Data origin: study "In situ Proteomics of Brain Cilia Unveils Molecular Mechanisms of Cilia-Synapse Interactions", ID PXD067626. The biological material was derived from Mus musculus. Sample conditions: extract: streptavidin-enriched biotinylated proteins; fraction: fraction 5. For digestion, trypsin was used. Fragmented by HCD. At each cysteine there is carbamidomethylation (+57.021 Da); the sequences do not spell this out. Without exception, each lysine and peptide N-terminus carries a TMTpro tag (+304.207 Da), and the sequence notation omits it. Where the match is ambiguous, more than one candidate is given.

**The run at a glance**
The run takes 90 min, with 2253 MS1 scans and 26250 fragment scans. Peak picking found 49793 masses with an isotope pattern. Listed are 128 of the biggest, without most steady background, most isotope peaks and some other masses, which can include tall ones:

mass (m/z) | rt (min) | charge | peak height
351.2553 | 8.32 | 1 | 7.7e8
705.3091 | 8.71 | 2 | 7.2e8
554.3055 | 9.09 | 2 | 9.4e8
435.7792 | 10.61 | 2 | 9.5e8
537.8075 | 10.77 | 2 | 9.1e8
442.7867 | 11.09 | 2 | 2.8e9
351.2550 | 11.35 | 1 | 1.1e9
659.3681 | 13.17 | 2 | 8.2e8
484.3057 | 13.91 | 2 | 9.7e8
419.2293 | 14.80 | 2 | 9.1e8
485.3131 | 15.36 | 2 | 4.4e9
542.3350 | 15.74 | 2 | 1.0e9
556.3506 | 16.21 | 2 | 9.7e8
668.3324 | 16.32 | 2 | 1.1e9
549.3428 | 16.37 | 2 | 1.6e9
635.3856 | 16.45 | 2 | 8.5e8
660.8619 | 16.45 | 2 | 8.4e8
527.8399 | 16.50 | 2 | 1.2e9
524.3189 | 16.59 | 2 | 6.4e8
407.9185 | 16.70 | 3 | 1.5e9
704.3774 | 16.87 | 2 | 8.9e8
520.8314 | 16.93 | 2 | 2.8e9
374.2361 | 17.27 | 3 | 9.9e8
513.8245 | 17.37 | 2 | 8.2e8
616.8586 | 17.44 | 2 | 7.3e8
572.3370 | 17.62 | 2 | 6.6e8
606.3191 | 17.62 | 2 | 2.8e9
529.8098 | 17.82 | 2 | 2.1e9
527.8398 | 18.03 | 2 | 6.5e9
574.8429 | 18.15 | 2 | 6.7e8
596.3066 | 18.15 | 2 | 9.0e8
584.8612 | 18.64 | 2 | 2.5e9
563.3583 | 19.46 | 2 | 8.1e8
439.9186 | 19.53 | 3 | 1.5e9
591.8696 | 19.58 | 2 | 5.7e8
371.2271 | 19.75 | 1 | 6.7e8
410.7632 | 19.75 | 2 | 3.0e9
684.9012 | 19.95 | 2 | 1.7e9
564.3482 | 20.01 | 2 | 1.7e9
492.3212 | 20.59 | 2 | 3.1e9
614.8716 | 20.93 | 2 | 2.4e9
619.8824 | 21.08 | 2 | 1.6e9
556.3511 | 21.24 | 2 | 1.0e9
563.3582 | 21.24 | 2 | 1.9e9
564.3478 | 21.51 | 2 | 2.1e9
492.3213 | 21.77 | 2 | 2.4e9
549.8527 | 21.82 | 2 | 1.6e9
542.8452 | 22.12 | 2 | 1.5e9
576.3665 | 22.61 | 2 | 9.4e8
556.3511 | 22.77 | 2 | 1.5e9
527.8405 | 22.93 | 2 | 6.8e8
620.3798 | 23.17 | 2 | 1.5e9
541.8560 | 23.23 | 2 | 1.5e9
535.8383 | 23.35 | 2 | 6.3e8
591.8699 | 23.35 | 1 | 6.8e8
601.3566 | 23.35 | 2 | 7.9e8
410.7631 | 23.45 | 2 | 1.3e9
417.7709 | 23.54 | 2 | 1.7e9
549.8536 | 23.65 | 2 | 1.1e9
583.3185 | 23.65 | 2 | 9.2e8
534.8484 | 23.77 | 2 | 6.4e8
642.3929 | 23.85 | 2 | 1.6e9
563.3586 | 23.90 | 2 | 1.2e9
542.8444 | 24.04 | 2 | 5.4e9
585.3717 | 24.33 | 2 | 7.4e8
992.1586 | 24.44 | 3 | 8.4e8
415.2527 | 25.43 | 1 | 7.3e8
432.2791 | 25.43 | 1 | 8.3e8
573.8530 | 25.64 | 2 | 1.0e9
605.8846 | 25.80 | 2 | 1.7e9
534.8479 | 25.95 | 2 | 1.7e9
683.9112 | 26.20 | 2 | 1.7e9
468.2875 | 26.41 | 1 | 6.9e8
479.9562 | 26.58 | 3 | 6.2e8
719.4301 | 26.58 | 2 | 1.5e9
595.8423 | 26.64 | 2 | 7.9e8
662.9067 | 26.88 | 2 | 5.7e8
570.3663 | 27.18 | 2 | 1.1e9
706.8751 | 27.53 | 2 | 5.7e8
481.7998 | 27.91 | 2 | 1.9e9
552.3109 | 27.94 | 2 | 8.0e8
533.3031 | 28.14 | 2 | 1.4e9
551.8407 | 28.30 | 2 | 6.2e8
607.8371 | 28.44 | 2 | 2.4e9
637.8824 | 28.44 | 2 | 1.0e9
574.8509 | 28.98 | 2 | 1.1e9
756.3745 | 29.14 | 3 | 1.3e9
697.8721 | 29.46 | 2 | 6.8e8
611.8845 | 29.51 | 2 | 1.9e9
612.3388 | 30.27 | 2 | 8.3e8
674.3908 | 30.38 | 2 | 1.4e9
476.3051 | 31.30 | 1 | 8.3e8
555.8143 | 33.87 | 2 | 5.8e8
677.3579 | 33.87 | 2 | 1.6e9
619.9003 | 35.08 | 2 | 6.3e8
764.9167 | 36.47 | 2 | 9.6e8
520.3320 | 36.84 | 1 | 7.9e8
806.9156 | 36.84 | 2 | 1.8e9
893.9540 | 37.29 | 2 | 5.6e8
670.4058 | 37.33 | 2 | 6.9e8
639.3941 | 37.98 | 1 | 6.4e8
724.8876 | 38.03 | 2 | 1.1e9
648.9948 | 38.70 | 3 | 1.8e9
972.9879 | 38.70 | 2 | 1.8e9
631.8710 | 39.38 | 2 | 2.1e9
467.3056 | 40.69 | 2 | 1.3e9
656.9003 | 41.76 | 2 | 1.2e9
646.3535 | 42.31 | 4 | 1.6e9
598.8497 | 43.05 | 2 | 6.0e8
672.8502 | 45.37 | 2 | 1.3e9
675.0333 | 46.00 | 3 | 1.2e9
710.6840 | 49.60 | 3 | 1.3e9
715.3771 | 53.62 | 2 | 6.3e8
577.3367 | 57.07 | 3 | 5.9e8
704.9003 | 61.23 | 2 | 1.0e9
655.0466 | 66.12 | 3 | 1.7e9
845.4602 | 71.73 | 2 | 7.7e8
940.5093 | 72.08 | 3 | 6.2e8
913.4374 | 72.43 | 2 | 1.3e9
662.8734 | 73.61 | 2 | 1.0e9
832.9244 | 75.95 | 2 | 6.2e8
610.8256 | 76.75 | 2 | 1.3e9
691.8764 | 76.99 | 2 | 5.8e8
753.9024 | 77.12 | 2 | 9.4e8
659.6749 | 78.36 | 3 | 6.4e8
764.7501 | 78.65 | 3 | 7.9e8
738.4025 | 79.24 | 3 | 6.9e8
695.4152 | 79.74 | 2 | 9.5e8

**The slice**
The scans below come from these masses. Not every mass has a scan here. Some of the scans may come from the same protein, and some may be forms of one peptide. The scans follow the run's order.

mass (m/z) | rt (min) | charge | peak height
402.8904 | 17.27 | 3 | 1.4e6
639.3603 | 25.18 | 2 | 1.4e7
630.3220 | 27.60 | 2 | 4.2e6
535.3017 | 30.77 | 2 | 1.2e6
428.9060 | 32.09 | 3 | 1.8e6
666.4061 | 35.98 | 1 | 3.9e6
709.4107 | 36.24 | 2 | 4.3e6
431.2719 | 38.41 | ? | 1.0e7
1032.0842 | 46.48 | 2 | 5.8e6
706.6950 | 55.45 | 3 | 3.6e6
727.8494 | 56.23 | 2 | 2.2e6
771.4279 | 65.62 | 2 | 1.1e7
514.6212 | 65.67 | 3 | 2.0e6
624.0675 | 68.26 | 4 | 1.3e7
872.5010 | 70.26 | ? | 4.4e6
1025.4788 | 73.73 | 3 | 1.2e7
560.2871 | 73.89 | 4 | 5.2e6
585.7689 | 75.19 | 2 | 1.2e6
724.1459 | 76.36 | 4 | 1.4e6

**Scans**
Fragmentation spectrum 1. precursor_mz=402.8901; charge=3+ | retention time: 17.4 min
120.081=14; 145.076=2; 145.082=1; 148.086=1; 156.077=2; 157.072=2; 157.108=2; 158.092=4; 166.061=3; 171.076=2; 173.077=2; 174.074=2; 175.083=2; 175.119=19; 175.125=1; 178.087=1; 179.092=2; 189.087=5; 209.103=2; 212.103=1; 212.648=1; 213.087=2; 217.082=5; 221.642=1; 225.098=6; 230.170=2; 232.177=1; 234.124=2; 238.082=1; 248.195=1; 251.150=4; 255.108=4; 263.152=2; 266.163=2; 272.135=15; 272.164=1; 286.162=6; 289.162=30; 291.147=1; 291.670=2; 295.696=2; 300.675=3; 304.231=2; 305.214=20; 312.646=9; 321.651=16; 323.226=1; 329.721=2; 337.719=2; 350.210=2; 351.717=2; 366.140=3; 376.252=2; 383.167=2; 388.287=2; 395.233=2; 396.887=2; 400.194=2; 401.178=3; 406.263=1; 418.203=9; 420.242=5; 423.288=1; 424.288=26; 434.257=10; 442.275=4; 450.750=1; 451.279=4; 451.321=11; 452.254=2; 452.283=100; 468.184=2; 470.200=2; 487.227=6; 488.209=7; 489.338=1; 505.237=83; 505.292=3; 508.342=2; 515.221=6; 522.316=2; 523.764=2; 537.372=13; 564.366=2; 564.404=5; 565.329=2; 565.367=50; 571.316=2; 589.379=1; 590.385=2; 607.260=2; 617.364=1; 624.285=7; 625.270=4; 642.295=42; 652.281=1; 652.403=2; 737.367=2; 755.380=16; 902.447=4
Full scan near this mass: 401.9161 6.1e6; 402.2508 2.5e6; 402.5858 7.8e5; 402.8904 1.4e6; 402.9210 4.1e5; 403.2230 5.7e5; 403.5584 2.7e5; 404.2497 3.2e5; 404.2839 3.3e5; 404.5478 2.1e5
Peak annotations:
175.119,y(1) +R
289.162,y(2) +N
418.203,y(3) +E
505.237,y(4) +S
642.295,y(5) +H
321.651,y(5)++
755.380,y(6) +I
452.283,b(1) +F
565.367,b(2) +I
351.717,b(3)++ +H
395.233,b(4)++ +S
157.108,y(1)-H2O
158.092,y(1)-NH3
272.135,y(2)-NH3
400.194,y(3)-H2O
401.178,y(3)-NH3
487.227,y(4)-H2O
488.209,y(4)-NH3
624.285,y(5)-H2O
625.270,y(5)-NH3
312.646,y(5)-H2O++
737.367,y(6)-H2O
450.750,b(5)-H2O++
424.288,a(1)
537.372,a(2)
396.887,parent-H2O+++
189.087,int SE-CO
217.082,int SE
225.098,int HS
251.150,int IH
468.184,int HSEN
120.081,imm(F)
305.214,tag ion
Call: FIHSENR
Match confidence: almost certain, 99%

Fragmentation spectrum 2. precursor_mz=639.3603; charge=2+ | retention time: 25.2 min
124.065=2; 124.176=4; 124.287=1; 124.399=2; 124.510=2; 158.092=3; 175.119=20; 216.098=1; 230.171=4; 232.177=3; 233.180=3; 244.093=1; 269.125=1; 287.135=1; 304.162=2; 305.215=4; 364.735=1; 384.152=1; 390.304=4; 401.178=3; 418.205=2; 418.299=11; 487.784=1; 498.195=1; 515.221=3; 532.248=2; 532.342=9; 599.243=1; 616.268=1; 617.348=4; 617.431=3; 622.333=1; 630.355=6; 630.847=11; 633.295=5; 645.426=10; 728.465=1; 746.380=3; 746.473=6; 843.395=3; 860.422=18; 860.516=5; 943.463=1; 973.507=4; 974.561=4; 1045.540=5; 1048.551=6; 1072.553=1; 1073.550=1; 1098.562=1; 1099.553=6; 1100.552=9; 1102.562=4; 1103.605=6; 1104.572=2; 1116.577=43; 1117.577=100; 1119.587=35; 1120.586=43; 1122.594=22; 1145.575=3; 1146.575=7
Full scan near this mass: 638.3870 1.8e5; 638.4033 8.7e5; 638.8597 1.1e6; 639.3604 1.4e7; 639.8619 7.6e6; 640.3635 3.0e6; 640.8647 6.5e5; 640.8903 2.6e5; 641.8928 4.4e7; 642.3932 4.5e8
Peak annotations:
175.119,y(1) +R
304.162,y(2) +E
418.205,y(3) +N
532.248,y(4) +N
633.295,y(5) +T
746.380,y(6) +I
860.422,y(7) +N
418.299,b(1) +I
532.342,b(2) +N
645.426,b(3) +I
746.473,b(4) +T
860.516,b(5) +N
974.561,b(6) +N
1103.605,b(7) +E
158.092,y(1)-NH3
287.135,y(2)-NH3
401.178,y(3)-NH3
515.221,y(4)-NH3
616.268,y(5)-NH3
843.395,y(7)-NH3
728.465,b(4)-H2O
390.304,a(1)
617.431,a(3)
630.355,parent-H2O++
630.847,parent-NH3++
305.215,tag ion
Call: INITNNER
Match confidence: almost certain, 99%

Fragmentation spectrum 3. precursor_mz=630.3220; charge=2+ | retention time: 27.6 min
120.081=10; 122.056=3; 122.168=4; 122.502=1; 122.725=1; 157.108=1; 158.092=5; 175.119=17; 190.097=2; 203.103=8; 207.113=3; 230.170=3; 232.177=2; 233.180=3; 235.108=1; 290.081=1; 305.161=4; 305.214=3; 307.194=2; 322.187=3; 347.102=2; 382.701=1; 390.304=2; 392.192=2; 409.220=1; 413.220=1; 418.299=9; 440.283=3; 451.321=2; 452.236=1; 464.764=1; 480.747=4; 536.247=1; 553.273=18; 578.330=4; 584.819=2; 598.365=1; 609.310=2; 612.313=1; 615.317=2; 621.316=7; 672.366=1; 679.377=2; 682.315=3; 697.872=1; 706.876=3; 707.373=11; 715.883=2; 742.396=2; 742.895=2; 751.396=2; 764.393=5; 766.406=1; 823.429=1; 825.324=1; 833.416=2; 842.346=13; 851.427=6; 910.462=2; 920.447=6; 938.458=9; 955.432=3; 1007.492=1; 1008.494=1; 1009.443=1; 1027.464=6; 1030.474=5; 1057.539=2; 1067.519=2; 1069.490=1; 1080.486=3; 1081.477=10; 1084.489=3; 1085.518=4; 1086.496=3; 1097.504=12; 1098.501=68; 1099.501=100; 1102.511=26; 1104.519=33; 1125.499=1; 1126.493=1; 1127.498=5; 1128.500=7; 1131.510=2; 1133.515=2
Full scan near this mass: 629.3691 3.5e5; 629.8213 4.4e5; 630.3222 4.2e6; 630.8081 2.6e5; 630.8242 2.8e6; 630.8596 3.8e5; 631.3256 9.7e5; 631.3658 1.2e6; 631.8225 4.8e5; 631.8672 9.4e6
Peak annotations:
175.119,y(1) +R
322.187,y(2) +F
409.220,y(3) +S
553.273,y(5) +GS
682.315,y(6) +E
842.346,y(7) +C
418.299,b(1) +L
578.330,b(2) +C
707.373,b(3) +E
764.393,b(4) +G
851.427,b(5) +S
938.458,b(6) +S
1085.518,b(7) +F
157.108,y(1)-H2O
158.092,y(1)-NH3
305.161,y(2)-NH3
392.192,y(3)-NH3
536.247,y(5)-NH3
825.324,y(7)-NH3
833.416,b(5)-H2O
920.447,b(6)-H2O
1067.519,b(7)-H2O
390.304,a(1)
679.377,a(3)
823.429,a(5)
910.462,a(6)
621.316,parent-H2O++
347.102,int CEG
120.081,imm(F)
305.214,tag ion
Call: LCEGSSFR
Match confidence: almost certain, 99%

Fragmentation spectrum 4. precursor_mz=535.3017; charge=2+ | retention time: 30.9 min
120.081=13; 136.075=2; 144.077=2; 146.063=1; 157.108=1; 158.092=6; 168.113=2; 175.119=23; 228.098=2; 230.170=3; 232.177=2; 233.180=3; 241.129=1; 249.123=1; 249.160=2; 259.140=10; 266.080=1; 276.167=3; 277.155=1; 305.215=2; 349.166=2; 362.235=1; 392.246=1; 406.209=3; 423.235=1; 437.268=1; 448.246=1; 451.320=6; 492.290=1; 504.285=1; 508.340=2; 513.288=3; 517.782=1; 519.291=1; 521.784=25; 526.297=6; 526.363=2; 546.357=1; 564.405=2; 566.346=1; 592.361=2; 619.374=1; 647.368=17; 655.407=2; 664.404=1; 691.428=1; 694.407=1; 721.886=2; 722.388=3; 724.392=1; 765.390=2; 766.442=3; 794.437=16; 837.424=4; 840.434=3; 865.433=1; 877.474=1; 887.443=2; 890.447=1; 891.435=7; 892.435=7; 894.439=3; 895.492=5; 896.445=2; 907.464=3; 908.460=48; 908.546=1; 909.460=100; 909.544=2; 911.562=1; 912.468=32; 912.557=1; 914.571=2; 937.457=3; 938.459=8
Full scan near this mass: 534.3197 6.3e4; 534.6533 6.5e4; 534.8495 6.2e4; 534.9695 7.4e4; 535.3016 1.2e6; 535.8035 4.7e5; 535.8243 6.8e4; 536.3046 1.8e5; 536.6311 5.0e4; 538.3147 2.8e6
Peak annotations:
175.119,y(1) +R
276.167,y(2) +T
423.235,y(3) +F
362.235,b(1) +G
647.368,b(4) +GDL
794.437,b(5) +F
895.492,b(6) +T
157.108,y(1)-H2O
158.092,y(1)-NH3
259.140,y(2)-NH3
406.209,y(3)-NH3
519.291,y(4)-NH3
877.474,b(6)-H2O
619.374,a(4)
766.442,a(5)
526.297,parent-H2O++
120.081,imm(F)
305.215,tag ion
Call: GGDLFTR
Match confidence: more likely than not, 80%

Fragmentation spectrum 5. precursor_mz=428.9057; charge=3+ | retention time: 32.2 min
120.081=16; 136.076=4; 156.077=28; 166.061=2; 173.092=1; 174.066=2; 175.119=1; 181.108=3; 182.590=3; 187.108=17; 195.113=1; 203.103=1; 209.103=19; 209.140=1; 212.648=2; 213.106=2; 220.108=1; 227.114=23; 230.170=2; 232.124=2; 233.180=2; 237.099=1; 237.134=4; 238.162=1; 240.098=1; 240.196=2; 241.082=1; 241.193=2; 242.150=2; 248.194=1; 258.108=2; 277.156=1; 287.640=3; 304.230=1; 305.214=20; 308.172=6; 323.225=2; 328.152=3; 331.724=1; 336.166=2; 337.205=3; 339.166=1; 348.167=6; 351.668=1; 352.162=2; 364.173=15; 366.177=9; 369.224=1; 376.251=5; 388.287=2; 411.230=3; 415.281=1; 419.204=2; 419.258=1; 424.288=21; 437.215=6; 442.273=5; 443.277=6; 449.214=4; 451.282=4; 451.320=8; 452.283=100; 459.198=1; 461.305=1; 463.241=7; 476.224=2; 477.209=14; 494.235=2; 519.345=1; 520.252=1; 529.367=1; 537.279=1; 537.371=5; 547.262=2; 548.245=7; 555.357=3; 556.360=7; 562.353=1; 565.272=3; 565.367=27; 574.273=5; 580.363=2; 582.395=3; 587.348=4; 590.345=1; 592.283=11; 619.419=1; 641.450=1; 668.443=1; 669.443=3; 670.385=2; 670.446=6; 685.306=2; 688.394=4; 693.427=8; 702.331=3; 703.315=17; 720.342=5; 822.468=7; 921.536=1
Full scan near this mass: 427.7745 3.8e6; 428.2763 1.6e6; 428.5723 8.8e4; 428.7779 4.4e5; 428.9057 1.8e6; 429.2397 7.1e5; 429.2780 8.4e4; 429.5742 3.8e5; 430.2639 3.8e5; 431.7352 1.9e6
Peak annotations:
156.077,y(1) +H
227.114,y(2) +A
364.173,y(3) +H
182.590,y(3)++
463.241,y(4) +V
232.124,y(4)++
592.283,y(5) +E
720.342,y(6) +Q
452.283,b(1) +F
565.367,b(2) +I
693.427,b(3) +Q
822.468,b(4) +E
921.536,b(5) +V
209.103,y(2)-H2O
574.273,y(5)-H2O
287.640,y(5)-H2O++
702.331,y(6)-H2O
703.315,y(6)-NH3
351.668,y(6)-H2O++
352.162,y(6)-NH3++
424.288,a(1)
537.371,a(2)
209.140,int VH-CO
237.134,int VH
240.098,int QE-H2O
242.150,int IQ
258.108,int QE
308.172,int VHA
348.167,int EVH-H2O
366.177,int EVH
437.215,int EVHA
494.235,int QEVH
120.081,imm(F)
305.214,tag ion
Call: FIQEVHAH
Match confidence: almost certain, 99%

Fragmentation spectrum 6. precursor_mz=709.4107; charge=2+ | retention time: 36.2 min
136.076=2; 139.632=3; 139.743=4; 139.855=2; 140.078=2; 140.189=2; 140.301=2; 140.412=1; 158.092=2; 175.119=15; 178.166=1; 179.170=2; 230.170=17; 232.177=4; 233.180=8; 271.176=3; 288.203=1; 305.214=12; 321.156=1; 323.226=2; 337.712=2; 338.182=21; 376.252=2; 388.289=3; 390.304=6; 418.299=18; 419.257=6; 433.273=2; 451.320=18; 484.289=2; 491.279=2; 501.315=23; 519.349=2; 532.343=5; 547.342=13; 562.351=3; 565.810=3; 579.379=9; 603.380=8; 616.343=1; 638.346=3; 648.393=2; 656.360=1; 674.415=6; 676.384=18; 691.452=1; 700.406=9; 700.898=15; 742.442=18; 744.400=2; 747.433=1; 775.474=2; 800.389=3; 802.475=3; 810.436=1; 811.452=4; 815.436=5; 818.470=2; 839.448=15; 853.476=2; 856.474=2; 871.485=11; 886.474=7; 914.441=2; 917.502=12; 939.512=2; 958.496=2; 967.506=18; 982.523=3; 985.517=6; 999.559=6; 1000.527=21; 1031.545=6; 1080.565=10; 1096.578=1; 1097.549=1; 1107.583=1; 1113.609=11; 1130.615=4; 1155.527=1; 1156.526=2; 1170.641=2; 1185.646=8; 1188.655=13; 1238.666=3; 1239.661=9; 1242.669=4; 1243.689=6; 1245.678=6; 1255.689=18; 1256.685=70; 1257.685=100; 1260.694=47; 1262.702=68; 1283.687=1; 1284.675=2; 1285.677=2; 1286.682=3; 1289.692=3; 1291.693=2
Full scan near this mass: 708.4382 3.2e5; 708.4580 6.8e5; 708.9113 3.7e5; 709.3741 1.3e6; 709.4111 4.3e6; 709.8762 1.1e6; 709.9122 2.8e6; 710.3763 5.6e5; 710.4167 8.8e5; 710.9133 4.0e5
Peak annotations:
175.119,y(1) +R
288.203,y(2) +L
501.315,y(4) +NV
616.343,y(5) +D
744.400,y(6) +Q
815.436,y(7) +A
886.474,y(8) +A
999.559,y(9) +L
419.257,b(1) +N
532.343,b(2) +L
603.380,b(3) +A
674.415,b(4) +A
802.475,b(5) +Q
917.502,b(6) +D
1031.545,b(7) +N
1130.615,b(8) +V
1243.689,b(9) +L
158.092,y(1)-NH3
271.176,y(2)-NH3
484.289,y(4)-NH3
491.279,y(9)-H2O++
700.406,parent-H2O++
700.898,parent-NH3++
305.214,tag ion
Call: NLAAQDNVLR
Match confidence: almost certain, 99%

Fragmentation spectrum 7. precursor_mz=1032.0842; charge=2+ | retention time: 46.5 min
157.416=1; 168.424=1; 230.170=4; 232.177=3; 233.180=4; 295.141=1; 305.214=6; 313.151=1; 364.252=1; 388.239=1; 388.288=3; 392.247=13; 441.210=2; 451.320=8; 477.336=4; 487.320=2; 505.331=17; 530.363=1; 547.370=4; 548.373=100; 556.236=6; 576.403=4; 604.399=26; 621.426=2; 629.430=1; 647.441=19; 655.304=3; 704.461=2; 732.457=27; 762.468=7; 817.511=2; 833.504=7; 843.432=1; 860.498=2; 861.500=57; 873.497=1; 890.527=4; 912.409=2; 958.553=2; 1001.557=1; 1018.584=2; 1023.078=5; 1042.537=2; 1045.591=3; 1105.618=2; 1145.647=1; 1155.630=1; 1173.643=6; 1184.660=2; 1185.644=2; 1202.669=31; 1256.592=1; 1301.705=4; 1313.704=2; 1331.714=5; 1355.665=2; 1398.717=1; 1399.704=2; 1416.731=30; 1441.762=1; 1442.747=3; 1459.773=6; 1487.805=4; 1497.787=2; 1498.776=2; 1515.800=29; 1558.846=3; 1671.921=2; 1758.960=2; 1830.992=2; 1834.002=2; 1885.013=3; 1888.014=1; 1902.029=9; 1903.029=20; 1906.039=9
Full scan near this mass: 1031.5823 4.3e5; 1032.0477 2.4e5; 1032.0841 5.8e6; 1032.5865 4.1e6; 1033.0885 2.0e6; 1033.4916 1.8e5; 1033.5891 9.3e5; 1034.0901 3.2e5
Peak annotations:
451.320,y(1) +K
548.373,y(2) +P
647.441,y(3) +V
762.468,y(4) +D
890.527,y(5) +Q
1018.584,y(6) +Q
1105.618,y(7) +S
1202.669,y(8) +P
1331.714,y(9) +E
1459.773,y(10) +Q
1558.846,y(11) +V
1671.921,y(12) +L
392.247,b(1) +S
505.331,b(2) +L
604.399,b(3) +V
732.457,b(4) +Q
861.500,b(5) +E
958.553,b(6) +P
1045.591,b(7) +S
1173.643,b(8) +Q
1301.705,b(9) +Q
1416.731,b(10) +D
1515.800,b(11) +V
530.363,y(2)-H2O
629.430,y(3)-H2O
873.497,y(5)-NH3
1001.557,y(6)-NH3
1184.660,y(8)-H2O
1185.644,y(8)-NH3
1313.704,y(9)-H2O
1441.762,y(10)-H2O
1442.747,y(10)-NH3
487.320,b(2)-H2O
1155.630,b(8)-H2O
1398.717,b(10)-H2O
1399.704,b(10)-NH3
1497.787,b(11)-H2O
1498.776,b(11)-NH3
364.252,a(1)
477.336,a(2)
576.403,a(3)
704.461,a(4)
833.504,a(5)
1145.647,a(8)
1487.805,a(11)
1023.078,parent-H2O++
295.141,int PSQ-H2O
313.151,int PSQ
441.210,int PSQQ
556.236,int PSQQD
655.304,int PSQQDV
305.214,tag ion
Call: SLVQEPSQQDVPK
Match confidence: almost certain, 99%

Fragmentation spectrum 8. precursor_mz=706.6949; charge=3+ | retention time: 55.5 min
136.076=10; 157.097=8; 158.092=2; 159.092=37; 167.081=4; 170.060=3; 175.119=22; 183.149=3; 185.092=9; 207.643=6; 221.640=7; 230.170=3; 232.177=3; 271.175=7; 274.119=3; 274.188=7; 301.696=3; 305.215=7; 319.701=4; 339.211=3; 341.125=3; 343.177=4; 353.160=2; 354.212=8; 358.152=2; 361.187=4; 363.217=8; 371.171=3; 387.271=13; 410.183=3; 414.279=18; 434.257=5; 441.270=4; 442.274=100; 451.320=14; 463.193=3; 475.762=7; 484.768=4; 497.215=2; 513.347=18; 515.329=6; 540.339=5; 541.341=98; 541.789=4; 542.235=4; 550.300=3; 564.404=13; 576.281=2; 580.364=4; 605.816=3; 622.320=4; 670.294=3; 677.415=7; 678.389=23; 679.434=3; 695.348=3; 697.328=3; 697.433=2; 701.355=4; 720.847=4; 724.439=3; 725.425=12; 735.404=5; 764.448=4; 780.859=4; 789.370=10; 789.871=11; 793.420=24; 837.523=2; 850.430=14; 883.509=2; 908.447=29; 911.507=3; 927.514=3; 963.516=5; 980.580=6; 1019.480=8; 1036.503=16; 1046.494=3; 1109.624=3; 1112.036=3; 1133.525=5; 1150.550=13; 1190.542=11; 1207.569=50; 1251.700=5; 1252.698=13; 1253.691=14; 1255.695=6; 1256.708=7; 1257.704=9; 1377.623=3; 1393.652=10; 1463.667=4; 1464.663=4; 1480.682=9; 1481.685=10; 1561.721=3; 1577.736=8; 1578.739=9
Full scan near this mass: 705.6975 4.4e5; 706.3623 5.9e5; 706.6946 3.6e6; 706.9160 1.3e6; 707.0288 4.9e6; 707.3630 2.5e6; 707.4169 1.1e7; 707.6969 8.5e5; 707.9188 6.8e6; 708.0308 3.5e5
Peak annotations:
175.119,y(1) +R
274.188,y(2) +V
387.271,y(3) +L
515.329,y(4) +Q
678.389,y(5) +Y
793.420,y(6) +D
908.447,y(7) +D
1036.503,y(8) +Q
1150.550,y(9) +N
1207.569,y(10) +G
1393.652,y(11) +W
697.328,y(11)++
1480.682,y(12) +S
1577.736,y(13) +P
789.370,y(13)++
442.274,b(1) +H
221.640,b(1)++
541.341,b(2) +V
271.175,b(2)++
319.701,b(3)++ +P
725.425,b(4) +S
363.217,b(4)++
911.507,b(5) +W
484.768,b(6)++ +G
541.789,b(7)++ +N
605.816,b(8)++ +Q
720.847,b(10)++ +DD
158.092,y(1)-NH3
1019.480,y(8)-NH3
1133.525,y(9)-NH3
1190.542,y(10)-NH3
1463.667,y(12)-NH3
780.859,y(13)-NH3++
354.212,b(4)-H2O++
475.762,b(6)-H2O++
414.279,a(1)
513.347,a(2)
697.433,a(4)
883.509,a(5)
157.097,int PS-CO
167.081,int PS-H2O
185.092,int PS
274.119,int SW
353.160,int PSW-H2O
358.152,int WGN
371.171,int PSW
542.235,int PSWGN
670.294,int PSWGNQ
136.076,imm(Y)
159.092,imm(W)
305.215,tag ion
789.871,y(13)++ 13C
1464.663,y(12)-NH3 13C
1481.685,y(12) 13C
1578.739,y(13) 13C
Call: HVPSWGNQDDYQLVR
Match confidence: almost certain, 99%

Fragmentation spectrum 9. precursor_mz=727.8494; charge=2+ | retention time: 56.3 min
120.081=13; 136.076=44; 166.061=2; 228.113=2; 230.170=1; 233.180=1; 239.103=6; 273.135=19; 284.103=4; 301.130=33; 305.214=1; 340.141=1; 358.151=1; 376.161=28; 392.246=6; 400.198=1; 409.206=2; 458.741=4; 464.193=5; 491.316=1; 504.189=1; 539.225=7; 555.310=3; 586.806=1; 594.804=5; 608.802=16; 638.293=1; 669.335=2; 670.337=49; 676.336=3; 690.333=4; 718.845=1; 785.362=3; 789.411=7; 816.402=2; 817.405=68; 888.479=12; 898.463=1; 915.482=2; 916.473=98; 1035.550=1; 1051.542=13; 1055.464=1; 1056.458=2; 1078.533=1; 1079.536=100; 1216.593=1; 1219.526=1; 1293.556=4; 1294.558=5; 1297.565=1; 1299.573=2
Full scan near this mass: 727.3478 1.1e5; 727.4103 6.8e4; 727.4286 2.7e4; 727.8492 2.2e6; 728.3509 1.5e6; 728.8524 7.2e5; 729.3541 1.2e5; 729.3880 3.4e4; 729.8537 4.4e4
Peak annotations:
239.103,y(2) +YG
376.161,y(3) +H
539.225,y(4) +Y
638.293,y(5) +V
785.362,y(6) +F
392.246,b(1) +S
555.310,b(2) +Y
670.337,b(3) +D
817.405,b(4) +F
916.473,b(5) +V
1079.536,b(6) +Y
1216.593,b(7) +H
608.802,b(7)++
690.333,b(8)++ +Y
358.151,y(3)-H2O
898.463,b(5)-H2O
789.411,a(4)
888.479,a(5)
1051.542,a(6)
718.845,parent-H2O++
273.135,int YH-CO
301.130,int YH
400.198,int VYH
464.193,int YHY
120.081,imm(F)
136.076,imm(Y)
305.214,tag ion
Call: SYDFVYHYG
Match confidence: almost certain, 99%

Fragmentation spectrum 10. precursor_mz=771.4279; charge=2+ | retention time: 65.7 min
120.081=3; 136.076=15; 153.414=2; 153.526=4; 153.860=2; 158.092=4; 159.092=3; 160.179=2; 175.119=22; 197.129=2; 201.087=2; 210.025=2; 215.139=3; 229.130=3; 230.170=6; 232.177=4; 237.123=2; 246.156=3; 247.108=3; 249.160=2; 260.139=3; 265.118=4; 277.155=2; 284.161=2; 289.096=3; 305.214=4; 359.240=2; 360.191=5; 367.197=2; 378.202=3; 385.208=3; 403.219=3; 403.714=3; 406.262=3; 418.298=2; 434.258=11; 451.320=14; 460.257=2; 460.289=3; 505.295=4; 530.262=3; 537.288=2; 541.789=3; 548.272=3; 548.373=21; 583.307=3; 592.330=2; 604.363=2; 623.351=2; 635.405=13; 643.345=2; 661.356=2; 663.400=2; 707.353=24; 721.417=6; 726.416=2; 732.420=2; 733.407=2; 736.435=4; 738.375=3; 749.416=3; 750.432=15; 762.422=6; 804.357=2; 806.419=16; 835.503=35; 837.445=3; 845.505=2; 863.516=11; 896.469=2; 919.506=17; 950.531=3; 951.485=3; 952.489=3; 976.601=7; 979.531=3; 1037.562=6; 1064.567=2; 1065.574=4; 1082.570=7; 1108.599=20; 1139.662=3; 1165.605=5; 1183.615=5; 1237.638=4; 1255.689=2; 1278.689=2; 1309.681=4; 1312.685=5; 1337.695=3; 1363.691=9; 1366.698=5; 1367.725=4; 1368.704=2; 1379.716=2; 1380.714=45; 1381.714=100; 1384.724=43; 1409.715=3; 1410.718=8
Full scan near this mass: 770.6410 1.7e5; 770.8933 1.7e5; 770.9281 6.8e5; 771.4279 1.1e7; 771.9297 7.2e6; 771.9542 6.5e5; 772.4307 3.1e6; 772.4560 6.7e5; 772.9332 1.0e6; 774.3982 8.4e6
Peak annotations:
175.119,y(1) +R
246.156,y(2) +A
359.240,y(3) +I
460.289,y(4) +T
623.351,y(5) +Y
736.435,y(6) +L
835.503,y(7) +V
950.531,y(8) +D
1037.562,y(9) +S
1108.599,y(10) +A
434.258,b(1) +E
505.295,b(2) +A
592.330,b(3) +S
707.353,b(4) +D
806.419,b(5) +V
919.506,b(6) +L
1082.570,b(7) +Y
1183.615,b(8) +T
1367.725,b(10) +IA
158.092,y(1)-NH3
229.130,y(2)-NH3
1064.567,b(7)-H2O
1165.605,b(8)-H2O
1278.689,b(9)-H2O
406.262,a(1)
762.422,parent-H2O++
360.191,int LYT-H2O
378.202,int LYT
136.076,imm(Y)
305.214,tag ion
Call: EASDVLYTIAR
Match confidence: almost certain, 99%

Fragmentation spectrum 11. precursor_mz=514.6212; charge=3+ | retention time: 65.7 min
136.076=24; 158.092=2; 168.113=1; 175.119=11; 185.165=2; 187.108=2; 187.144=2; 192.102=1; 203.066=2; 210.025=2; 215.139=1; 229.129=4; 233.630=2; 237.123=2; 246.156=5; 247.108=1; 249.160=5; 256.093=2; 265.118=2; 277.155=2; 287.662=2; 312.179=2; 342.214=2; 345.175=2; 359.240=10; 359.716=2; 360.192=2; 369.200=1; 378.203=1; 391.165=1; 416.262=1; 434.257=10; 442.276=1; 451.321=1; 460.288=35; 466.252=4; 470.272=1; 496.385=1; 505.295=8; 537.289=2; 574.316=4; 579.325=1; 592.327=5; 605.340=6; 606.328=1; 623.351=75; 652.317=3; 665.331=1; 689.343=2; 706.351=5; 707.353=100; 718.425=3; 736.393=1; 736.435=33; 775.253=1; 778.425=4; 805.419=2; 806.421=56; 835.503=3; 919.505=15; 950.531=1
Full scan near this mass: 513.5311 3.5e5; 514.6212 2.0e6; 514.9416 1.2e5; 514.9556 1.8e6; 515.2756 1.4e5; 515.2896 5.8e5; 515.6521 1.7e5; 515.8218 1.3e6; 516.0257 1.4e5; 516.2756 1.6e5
The same neutral mass as scan 10, at another charge and at about the same time. Recurring here: that scan's y(1), y(2), y(3), y(4), y(5), y(6), y(7) and y(8).
Peak annotations:
175.119,y(1) +R
246.156,y(2) +A
359.240,y(3) +I
460.288,y(4) +T
623.351,y(5) +Y
312.179,y(5)++
736.435,y(6) +L
835.503,y(7) +V
950.531,y(8) +D
434.257,b(1) +E
505.295,b(2) +A
592.327,b(3) +S
707.353,b(4) +D
806.421,b(5) +V
919.505,b(6) +L
158.092,y(1)-NH3
229.129,y(2)-NH3
342.214,y(3)-NH3
442.276,y(4)-H2O
605.340,y(5)-H2O
606.328,y(5)-NH3
718.425,y(6)-H2O
359.716,y(6)-H2O++
574.316,b(3)-H2O
689.343,b(4)-H2O
778.425,a(5)
187.144,int TI-CO
203.066,int SD
215.139,int TI
237.123,int YT-CO
247.108,int YT-H2O
249.160,int LY-CO
265.118,int YT
277.155,int LY
360.192,int LYT-H2O
378.203,int LYT
136.076,imm(Y)
Call: EASDVLYTIAR
Match confidence: almost certain, 99%

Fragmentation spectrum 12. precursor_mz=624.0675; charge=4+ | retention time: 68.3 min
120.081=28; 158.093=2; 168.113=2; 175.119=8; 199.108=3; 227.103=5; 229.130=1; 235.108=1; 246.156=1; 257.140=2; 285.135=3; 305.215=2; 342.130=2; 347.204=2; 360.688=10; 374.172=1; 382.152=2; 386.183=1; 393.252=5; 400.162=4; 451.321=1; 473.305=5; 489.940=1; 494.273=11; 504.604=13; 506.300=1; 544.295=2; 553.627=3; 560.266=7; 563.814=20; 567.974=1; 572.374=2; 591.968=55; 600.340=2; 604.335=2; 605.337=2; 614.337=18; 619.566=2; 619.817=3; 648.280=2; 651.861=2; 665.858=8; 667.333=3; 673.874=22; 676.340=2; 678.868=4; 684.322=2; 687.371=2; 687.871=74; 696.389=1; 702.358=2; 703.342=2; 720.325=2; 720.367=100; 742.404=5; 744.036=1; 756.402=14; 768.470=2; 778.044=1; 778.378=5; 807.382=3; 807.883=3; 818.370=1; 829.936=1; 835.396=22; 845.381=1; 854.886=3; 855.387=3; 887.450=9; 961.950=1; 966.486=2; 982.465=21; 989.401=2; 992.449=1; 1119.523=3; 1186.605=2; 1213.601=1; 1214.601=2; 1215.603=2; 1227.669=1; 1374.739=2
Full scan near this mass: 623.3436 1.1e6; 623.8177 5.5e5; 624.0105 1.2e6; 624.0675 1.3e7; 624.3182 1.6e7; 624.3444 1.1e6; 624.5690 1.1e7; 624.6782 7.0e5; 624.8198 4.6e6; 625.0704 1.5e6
Peak annotations:
175.119,y(1) +R
246.156,y(2) +A
347.204,y(3) +T
494.273,y(4) +F
720.367,y(6) +PE
360.688,y(6)++
835.396,y(7) +D
982.465,y(8) +F
1119.523,y(9) +H
560.266,y(9)++
684.322,y(11)++ +TF
854.886,y(14)++ +PED
473.305,b(2) +PA
572.374,b(3) +V
393.252,b(5)++ +GR
506.300,b(7)++ +PE
563.814,b(8)++ +D
1227.669,b(9) +T
614.337,b(9)++
1374.739,b(10) +F
687.871,b(10)++
756.402,b(11)++ +H
504.604,b(11)+++
829.936,b(12)++ +F
553.627,b(12)+++
887.450,b(13)++ +D
591.968,b(13)+++
667.333,b(15)+++ +PE
158.093,y(1)-NH3
229.130,y(2)-NH3
702.358,y(6)-H2O
703.342,y(6)-NH3
818.370,y(7)-NH3
768.470,b(5)-NH3
605.337,b(9)-H2O++
678.868,b(10)-H2O++
619.566,parent-H2O++++
619.817,parent-NH3++++
199.108,int PE-CO
227.103,int PE
257.140,int FH-CO
285.135,int FH
342.130,int PED
374.172,int PEF
386.183,int TFH
400.162,int HFD
120.081,imm(F)
305.215,tag ion
855.387,y(14)++ 13C
Call: PAVGRPEDTFHFDPEFTAR
Match confidence: almost certain, 99%

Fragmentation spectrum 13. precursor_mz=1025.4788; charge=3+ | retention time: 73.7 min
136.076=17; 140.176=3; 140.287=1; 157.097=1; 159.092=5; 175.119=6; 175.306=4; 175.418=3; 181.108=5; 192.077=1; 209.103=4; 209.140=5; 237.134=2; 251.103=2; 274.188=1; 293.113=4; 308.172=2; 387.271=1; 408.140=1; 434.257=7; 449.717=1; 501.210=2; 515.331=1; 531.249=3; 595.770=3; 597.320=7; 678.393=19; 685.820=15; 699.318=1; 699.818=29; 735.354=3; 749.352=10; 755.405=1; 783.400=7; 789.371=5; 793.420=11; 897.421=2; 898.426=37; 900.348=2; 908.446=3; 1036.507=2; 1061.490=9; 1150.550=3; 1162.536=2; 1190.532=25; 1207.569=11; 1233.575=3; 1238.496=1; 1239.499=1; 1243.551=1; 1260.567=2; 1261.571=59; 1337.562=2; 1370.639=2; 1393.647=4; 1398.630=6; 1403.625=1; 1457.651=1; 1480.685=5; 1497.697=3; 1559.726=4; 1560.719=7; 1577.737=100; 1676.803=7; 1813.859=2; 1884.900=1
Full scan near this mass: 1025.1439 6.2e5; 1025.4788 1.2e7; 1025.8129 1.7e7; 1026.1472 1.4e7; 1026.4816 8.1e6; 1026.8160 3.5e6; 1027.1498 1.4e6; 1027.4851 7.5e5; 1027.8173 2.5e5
Against scan 8, the neutral mass is about 956.35 Da heavier. Recurring here: that scan's y(7), y(8), y(9), y(10), y(11), y(12), y(13) and y(13)++. Shifted by that mass, divided by the ion's charge: scan 8's b(1) to 1398.630 (b(8) here), b(1)++ to 699.818 (b(8)++ here), b(2) to 1497.697 (b(9) here), b(2)++ to 749.352 (b(9)++ here).
Peak annotations:
175.119,y(1) +R
274.188,y(2) +V
387.271,y(3) +L
515.331,y(4) +Q
678.393,y(5) +Y
793.420,y(6) +D
908.446,y(7) +D
1036.507,y(8) +Q
1150.550,y(9) +N
1207.569,y(10) +G
1393.647,y(11) +W
1480.685,y(12) +S
1577.737,y(13) +P
789.371,y(13)++
1676.803,y(14) +V
1813.859,y(15) +H
1884.900,y(16) +A
434.257,b(1) +E
597.320,b(2) +Y
783.400,b(3) +W
898.426,b(4) +D
1061.490,b(5) +Y
1190.532,b(6) +E
1261.571,b(7) +A
1398.630,b(8) +H
699.818,b(8)++
1497.697,b(9) +V
749.352,b(9)++
595.770,y(10)-NH3++
1559.726,y(13)-H2O
1560.719,y(13)-NH3
1243.551,b(7)-H2O
755.405,a(3)
1162.536,a(6)
1233.575,a(7)
1370.639,a(8)
181.108,int AH-CO
209.103,int AH
209.140,int HV-CO
237.134,int HV
293.113,int YE
308.172,int AHV
408.140,int DYE
501.210,int YEAH
136.076,imm(Y)
159.092,imm(W)
Call: EYWDYEAHVPSWGNQDDYQLVR
Match confidence: almost certain, 99%

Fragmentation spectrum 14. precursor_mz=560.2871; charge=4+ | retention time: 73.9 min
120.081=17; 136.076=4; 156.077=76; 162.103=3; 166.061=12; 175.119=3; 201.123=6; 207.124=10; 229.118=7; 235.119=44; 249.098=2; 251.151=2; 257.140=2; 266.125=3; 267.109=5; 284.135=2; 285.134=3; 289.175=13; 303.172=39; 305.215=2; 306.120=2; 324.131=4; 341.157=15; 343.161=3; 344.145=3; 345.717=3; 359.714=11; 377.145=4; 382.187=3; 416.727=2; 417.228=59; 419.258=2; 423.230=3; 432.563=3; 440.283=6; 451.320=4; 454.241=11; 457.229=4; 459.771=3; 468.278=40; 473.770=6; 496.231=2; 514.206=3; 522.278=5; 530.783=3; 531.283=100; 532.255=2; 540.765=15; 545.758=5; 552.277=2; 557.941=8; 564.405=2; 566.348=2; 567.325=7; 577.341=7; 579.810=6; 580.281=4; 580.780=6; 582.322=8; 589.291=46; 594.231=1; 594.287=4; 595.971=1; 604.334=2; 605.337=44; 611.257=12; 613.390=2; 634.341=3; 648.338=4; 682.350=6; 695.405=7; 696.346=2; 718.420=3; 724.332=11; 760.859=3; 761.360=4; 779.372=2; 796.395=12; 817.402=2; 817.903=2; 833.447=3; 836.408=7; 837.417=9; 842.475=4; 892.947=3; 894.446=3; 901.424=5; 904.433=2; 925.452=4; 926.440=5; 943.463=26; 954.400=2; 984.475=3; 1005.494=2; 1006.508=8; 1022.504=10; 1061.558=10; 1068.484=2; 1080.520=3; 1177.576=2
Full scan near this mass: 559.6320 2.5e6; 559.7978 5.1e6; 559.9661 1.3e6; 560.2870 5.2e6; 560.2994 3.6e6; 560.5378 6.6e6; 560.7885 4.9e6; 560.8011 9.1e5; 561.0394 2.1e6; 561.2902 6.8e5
Peak annotations:
156.077,y(1) +H
284.135,y(2) +Q
341.157,y(3) +G
454.241,y(4) +L
567.325,y(5) +I
682.350,y(6) +D
796.395,y(7) +N
943.463,y(8) +F
1080.520,y(9) +H
540.765,y(9)++
1177.576,y(10) +P
589.291,y(10)++
760.859,y(13)++ +DLD
817.402,y(14)++ +I
468.278,b(1) +Y
605.337,b(2) +H
303.172,b(2)++
718.420,b(3) +I
359.714,b(3)++
833.447,b(4) +D
417.228,b(4)++
473.770,b(5)++ +L
1061.558,b(6) +D
531.283,b(6)++
579.810,b(7)++ +P
648.338,b(8)++ +H
432.563,b(8)+++
836.408,b(11)++ +FND
557.941,b(11)+++
892.947,b(12)++ +I
266.125,y(2)-H2O
267.109,y(2)-NH3
324.131,y(3)-NH3
779.372,y(7)-NH3
925.452,y(8)-H2O
926.440,y(8)-NH3
532.255,y(9)-NH3++
580.281,y(10)-H2O++
580.780,y(10)-NH3++
522.278,b(6)-H2O++
440.283,a(1)
577.341,a(2)
201.123,int ID-CO
207.124,int PH-CO
229.118,int ID
235.119,int PH
251.151,int HI
257.140,int HF-CO
285.134,int HF
343.161,int NDI
344.145,int DLD
377.145,int FND
382.187,int PHF
457.229,int IDLD
496.231,int PHFN
514.206,int HFND
611.257,int PHFND
120.081,imm(F)
136.076,imm(Y)
305.215,tag ion
761.360,y(13)++ 13C
817.903,y(14)++ 13C
Call: YHIDLDPHFNDILGQH
Match confidence: almost certain, 99%

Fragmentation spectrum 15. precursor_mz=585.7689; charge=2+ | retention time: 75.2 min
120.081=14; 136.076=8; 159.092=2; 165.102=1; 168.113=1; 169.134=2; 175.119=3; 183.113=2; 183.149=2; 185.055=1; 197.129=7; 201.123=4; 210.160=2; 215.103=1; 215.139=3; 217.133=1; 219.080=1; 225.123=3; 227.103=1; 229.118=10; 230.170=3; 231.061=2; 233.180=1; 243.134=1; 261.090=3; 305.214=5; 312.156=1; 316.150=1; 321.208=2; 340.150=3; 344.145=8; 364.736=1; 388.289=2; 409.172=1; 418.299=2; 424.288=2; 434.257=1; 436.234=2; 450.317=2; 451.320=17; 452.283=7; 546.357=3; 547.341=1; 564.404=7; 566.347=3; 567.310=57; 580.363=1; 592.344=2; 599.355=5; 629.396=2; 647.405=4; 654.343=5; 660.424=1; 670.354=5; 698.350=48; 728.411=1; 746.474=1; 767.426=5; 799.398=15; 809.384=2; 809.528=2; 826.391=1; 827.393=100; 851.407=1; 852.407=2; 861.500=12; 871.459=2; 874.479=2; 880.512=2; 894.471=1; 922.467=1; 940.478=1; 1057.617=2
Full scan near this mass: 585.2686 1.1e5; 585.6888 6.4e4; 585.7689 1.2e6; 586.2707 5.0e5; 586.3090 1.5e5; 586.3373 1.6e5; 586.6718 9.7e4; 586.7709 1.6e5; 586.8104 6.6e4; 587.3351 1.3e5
Peak annotations: none made
Call: unassigned

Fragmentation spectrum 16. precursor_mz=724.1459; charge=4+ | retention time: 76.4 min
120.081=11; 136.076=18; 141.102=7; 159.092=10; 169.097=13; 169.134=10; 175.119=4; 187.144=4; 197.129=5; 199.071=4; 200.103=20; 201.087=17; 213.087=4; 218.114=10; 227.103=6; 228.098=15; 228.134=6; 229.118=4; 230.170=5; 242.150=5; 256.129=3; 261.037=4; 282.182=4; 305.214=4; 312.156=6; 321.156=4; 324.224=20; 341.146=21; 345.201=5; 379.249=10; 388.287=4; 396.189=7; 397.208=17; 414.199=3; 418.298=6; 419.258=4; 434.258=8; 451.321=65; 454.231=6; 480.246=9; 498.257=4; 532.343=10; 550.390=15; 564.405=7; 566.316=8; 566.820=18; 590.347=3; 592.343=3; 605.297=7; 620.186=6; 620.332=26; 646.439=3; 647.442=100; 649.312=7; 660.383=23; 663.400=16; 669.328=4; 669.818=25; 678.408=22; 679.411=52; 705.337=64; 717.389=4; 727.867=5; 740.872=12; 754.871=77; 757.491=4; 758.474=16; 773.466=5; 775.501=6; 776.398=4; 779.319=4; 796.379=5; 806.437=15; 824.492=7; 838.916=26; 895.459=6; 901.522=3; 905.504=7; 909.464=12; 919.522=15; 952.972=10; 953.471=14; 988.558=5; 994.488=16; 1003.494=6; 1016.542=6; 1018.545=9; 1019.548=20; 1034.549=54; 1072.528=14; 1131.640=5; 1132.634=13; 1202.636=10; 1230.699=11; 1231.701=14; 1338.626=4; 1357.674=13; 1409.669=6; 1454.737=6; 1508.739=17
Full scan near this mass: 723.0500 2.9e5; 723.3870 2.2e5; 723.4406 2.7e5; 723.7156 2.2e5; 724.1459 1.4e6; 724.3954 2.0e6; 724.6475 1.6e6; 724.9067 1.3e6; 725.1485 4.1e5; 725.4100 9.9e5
Peak annotations:
451.321,y(1) +K
550.390,y(2) +V
647.442,y(3) +P
324.224,y(3)++
775.501,y(4) +Q
649.312,b(3) +DND
796.379,b(4) +F
909.464,b(5) +I
1072.528,b(6) +Y
605.297,b(7)++ +H
1338.626,b(8) +E
669.818,b(8)++
1409.669,b(9) +A
705.337,b(9)++
1508.739,b(10) +V
754.871,b(10)++
838.916,b(12)++ +PA
895.459,b(13)++ +L
952.972,b(14)++ +D
1003.494,b(15)++ +T
757.491,y(4)-H2O
758.474,y(4)-NH3
994.488,b(15)-H2O++
141.102,int PA-CO
169.097,int PA
169.134,int VP-CO
197.129,int VP
201.087,int EA
229.118,int LD
242.150,int LQ
282.182,int PAL
397.208,int EAVP
498.257,int PALDT
120.081,imm(F)
136.076,imm(Y)
305.214,tag ion
953.471,b(14)++ 13C
Call: DNDFIYHEAVPALDTLQPVK
Match confidence: almost certain, 99%
Another precursor seems to contribute: EWPPPEDDQLPFGALR (3+, m/z 724.37): y(1) 175.119, b(2) 620.332, y(6) 660.383, b(3) 717.389, y(7) 773.466, y(8) 901.522, y(12) 1357.674, y(13) 1454.737

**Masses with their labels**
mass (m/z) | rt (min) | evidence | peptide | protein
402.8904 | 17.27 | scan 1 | FIHSENR | Csnk2a2
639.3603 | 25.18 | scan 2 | INITNNER | Csnk2a2
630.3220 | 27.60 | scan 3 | LCEGSSFR | Elmo2
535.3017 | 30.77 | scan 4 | GGDLFTR (uncertain) | Rps6ka2 (or a close relative), if the peptide is right
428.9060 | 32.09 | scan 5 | FIQEVHAH | Ptpn23
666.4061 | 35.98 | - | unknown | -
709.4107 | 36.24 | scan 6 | NLAAQDNVLR | Ptpn23
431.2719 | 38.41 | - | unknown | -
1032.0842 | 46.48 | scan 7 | SLVQEPSQQDVPK | Rps6ka2
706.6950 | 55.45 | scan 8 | HVPSWGNQDDYQLVR | Csnk2a2
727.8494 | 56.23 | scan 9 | SYDFVYHYG | Elmo2
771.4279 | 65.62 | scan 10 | EASDVLYTIAR | Rps6ka2
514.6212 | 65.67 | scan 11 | EASDVLYTIAR | Rps6ka2
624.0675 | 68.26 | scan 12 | PAVGRPEDTFHFDPEFTAR | Rps6ka2
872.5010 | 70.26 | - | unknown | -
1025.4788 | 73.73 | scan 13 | EYWDYEAHVPSWGNQDDYQLVR | Csnk2a2
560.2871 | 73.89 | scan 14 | YHIDLDPHFNDILGQH | Csnk2a2
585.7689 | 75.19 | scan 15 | unknown | -
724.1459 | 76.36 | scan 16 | DNDFIYHEAVPALDTLQPVK | Ptpn23

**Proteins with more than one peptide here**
- Scans 1, 2, 8, 13 and 14: 5 peptides of Casein kinase II subunit alpha' (Csnk2a2, O54833). These scans cover residues 23-44, 58-65, 262-277 and 285-291 of its 350 residues.
- Scans 3 and 9: 2 peptides of Engulfment and cell motility protein 2 (Elmo2, Q8BHL5). These scans cover residues 561-568 and 724-732 of its 732 residues.
- Scans 5, 6 and 16: 3 peptides of Tyrosine-protein phosphatase non-receptor type 23 (Ptpn23, Q6PB44). These scans cover residues 315-334, 621-630 and 1426-1433 of its 1692 residues.
- Scans 7, 10, 11 and 12: 3 peptides of Ribosomal protein S6 kinase alpha-2 (Rps6ka2, Q9WUT3). These scans cover residues 337-355, 382-394 and 508-518 of its 733 residues. Scan 4 may belong here too.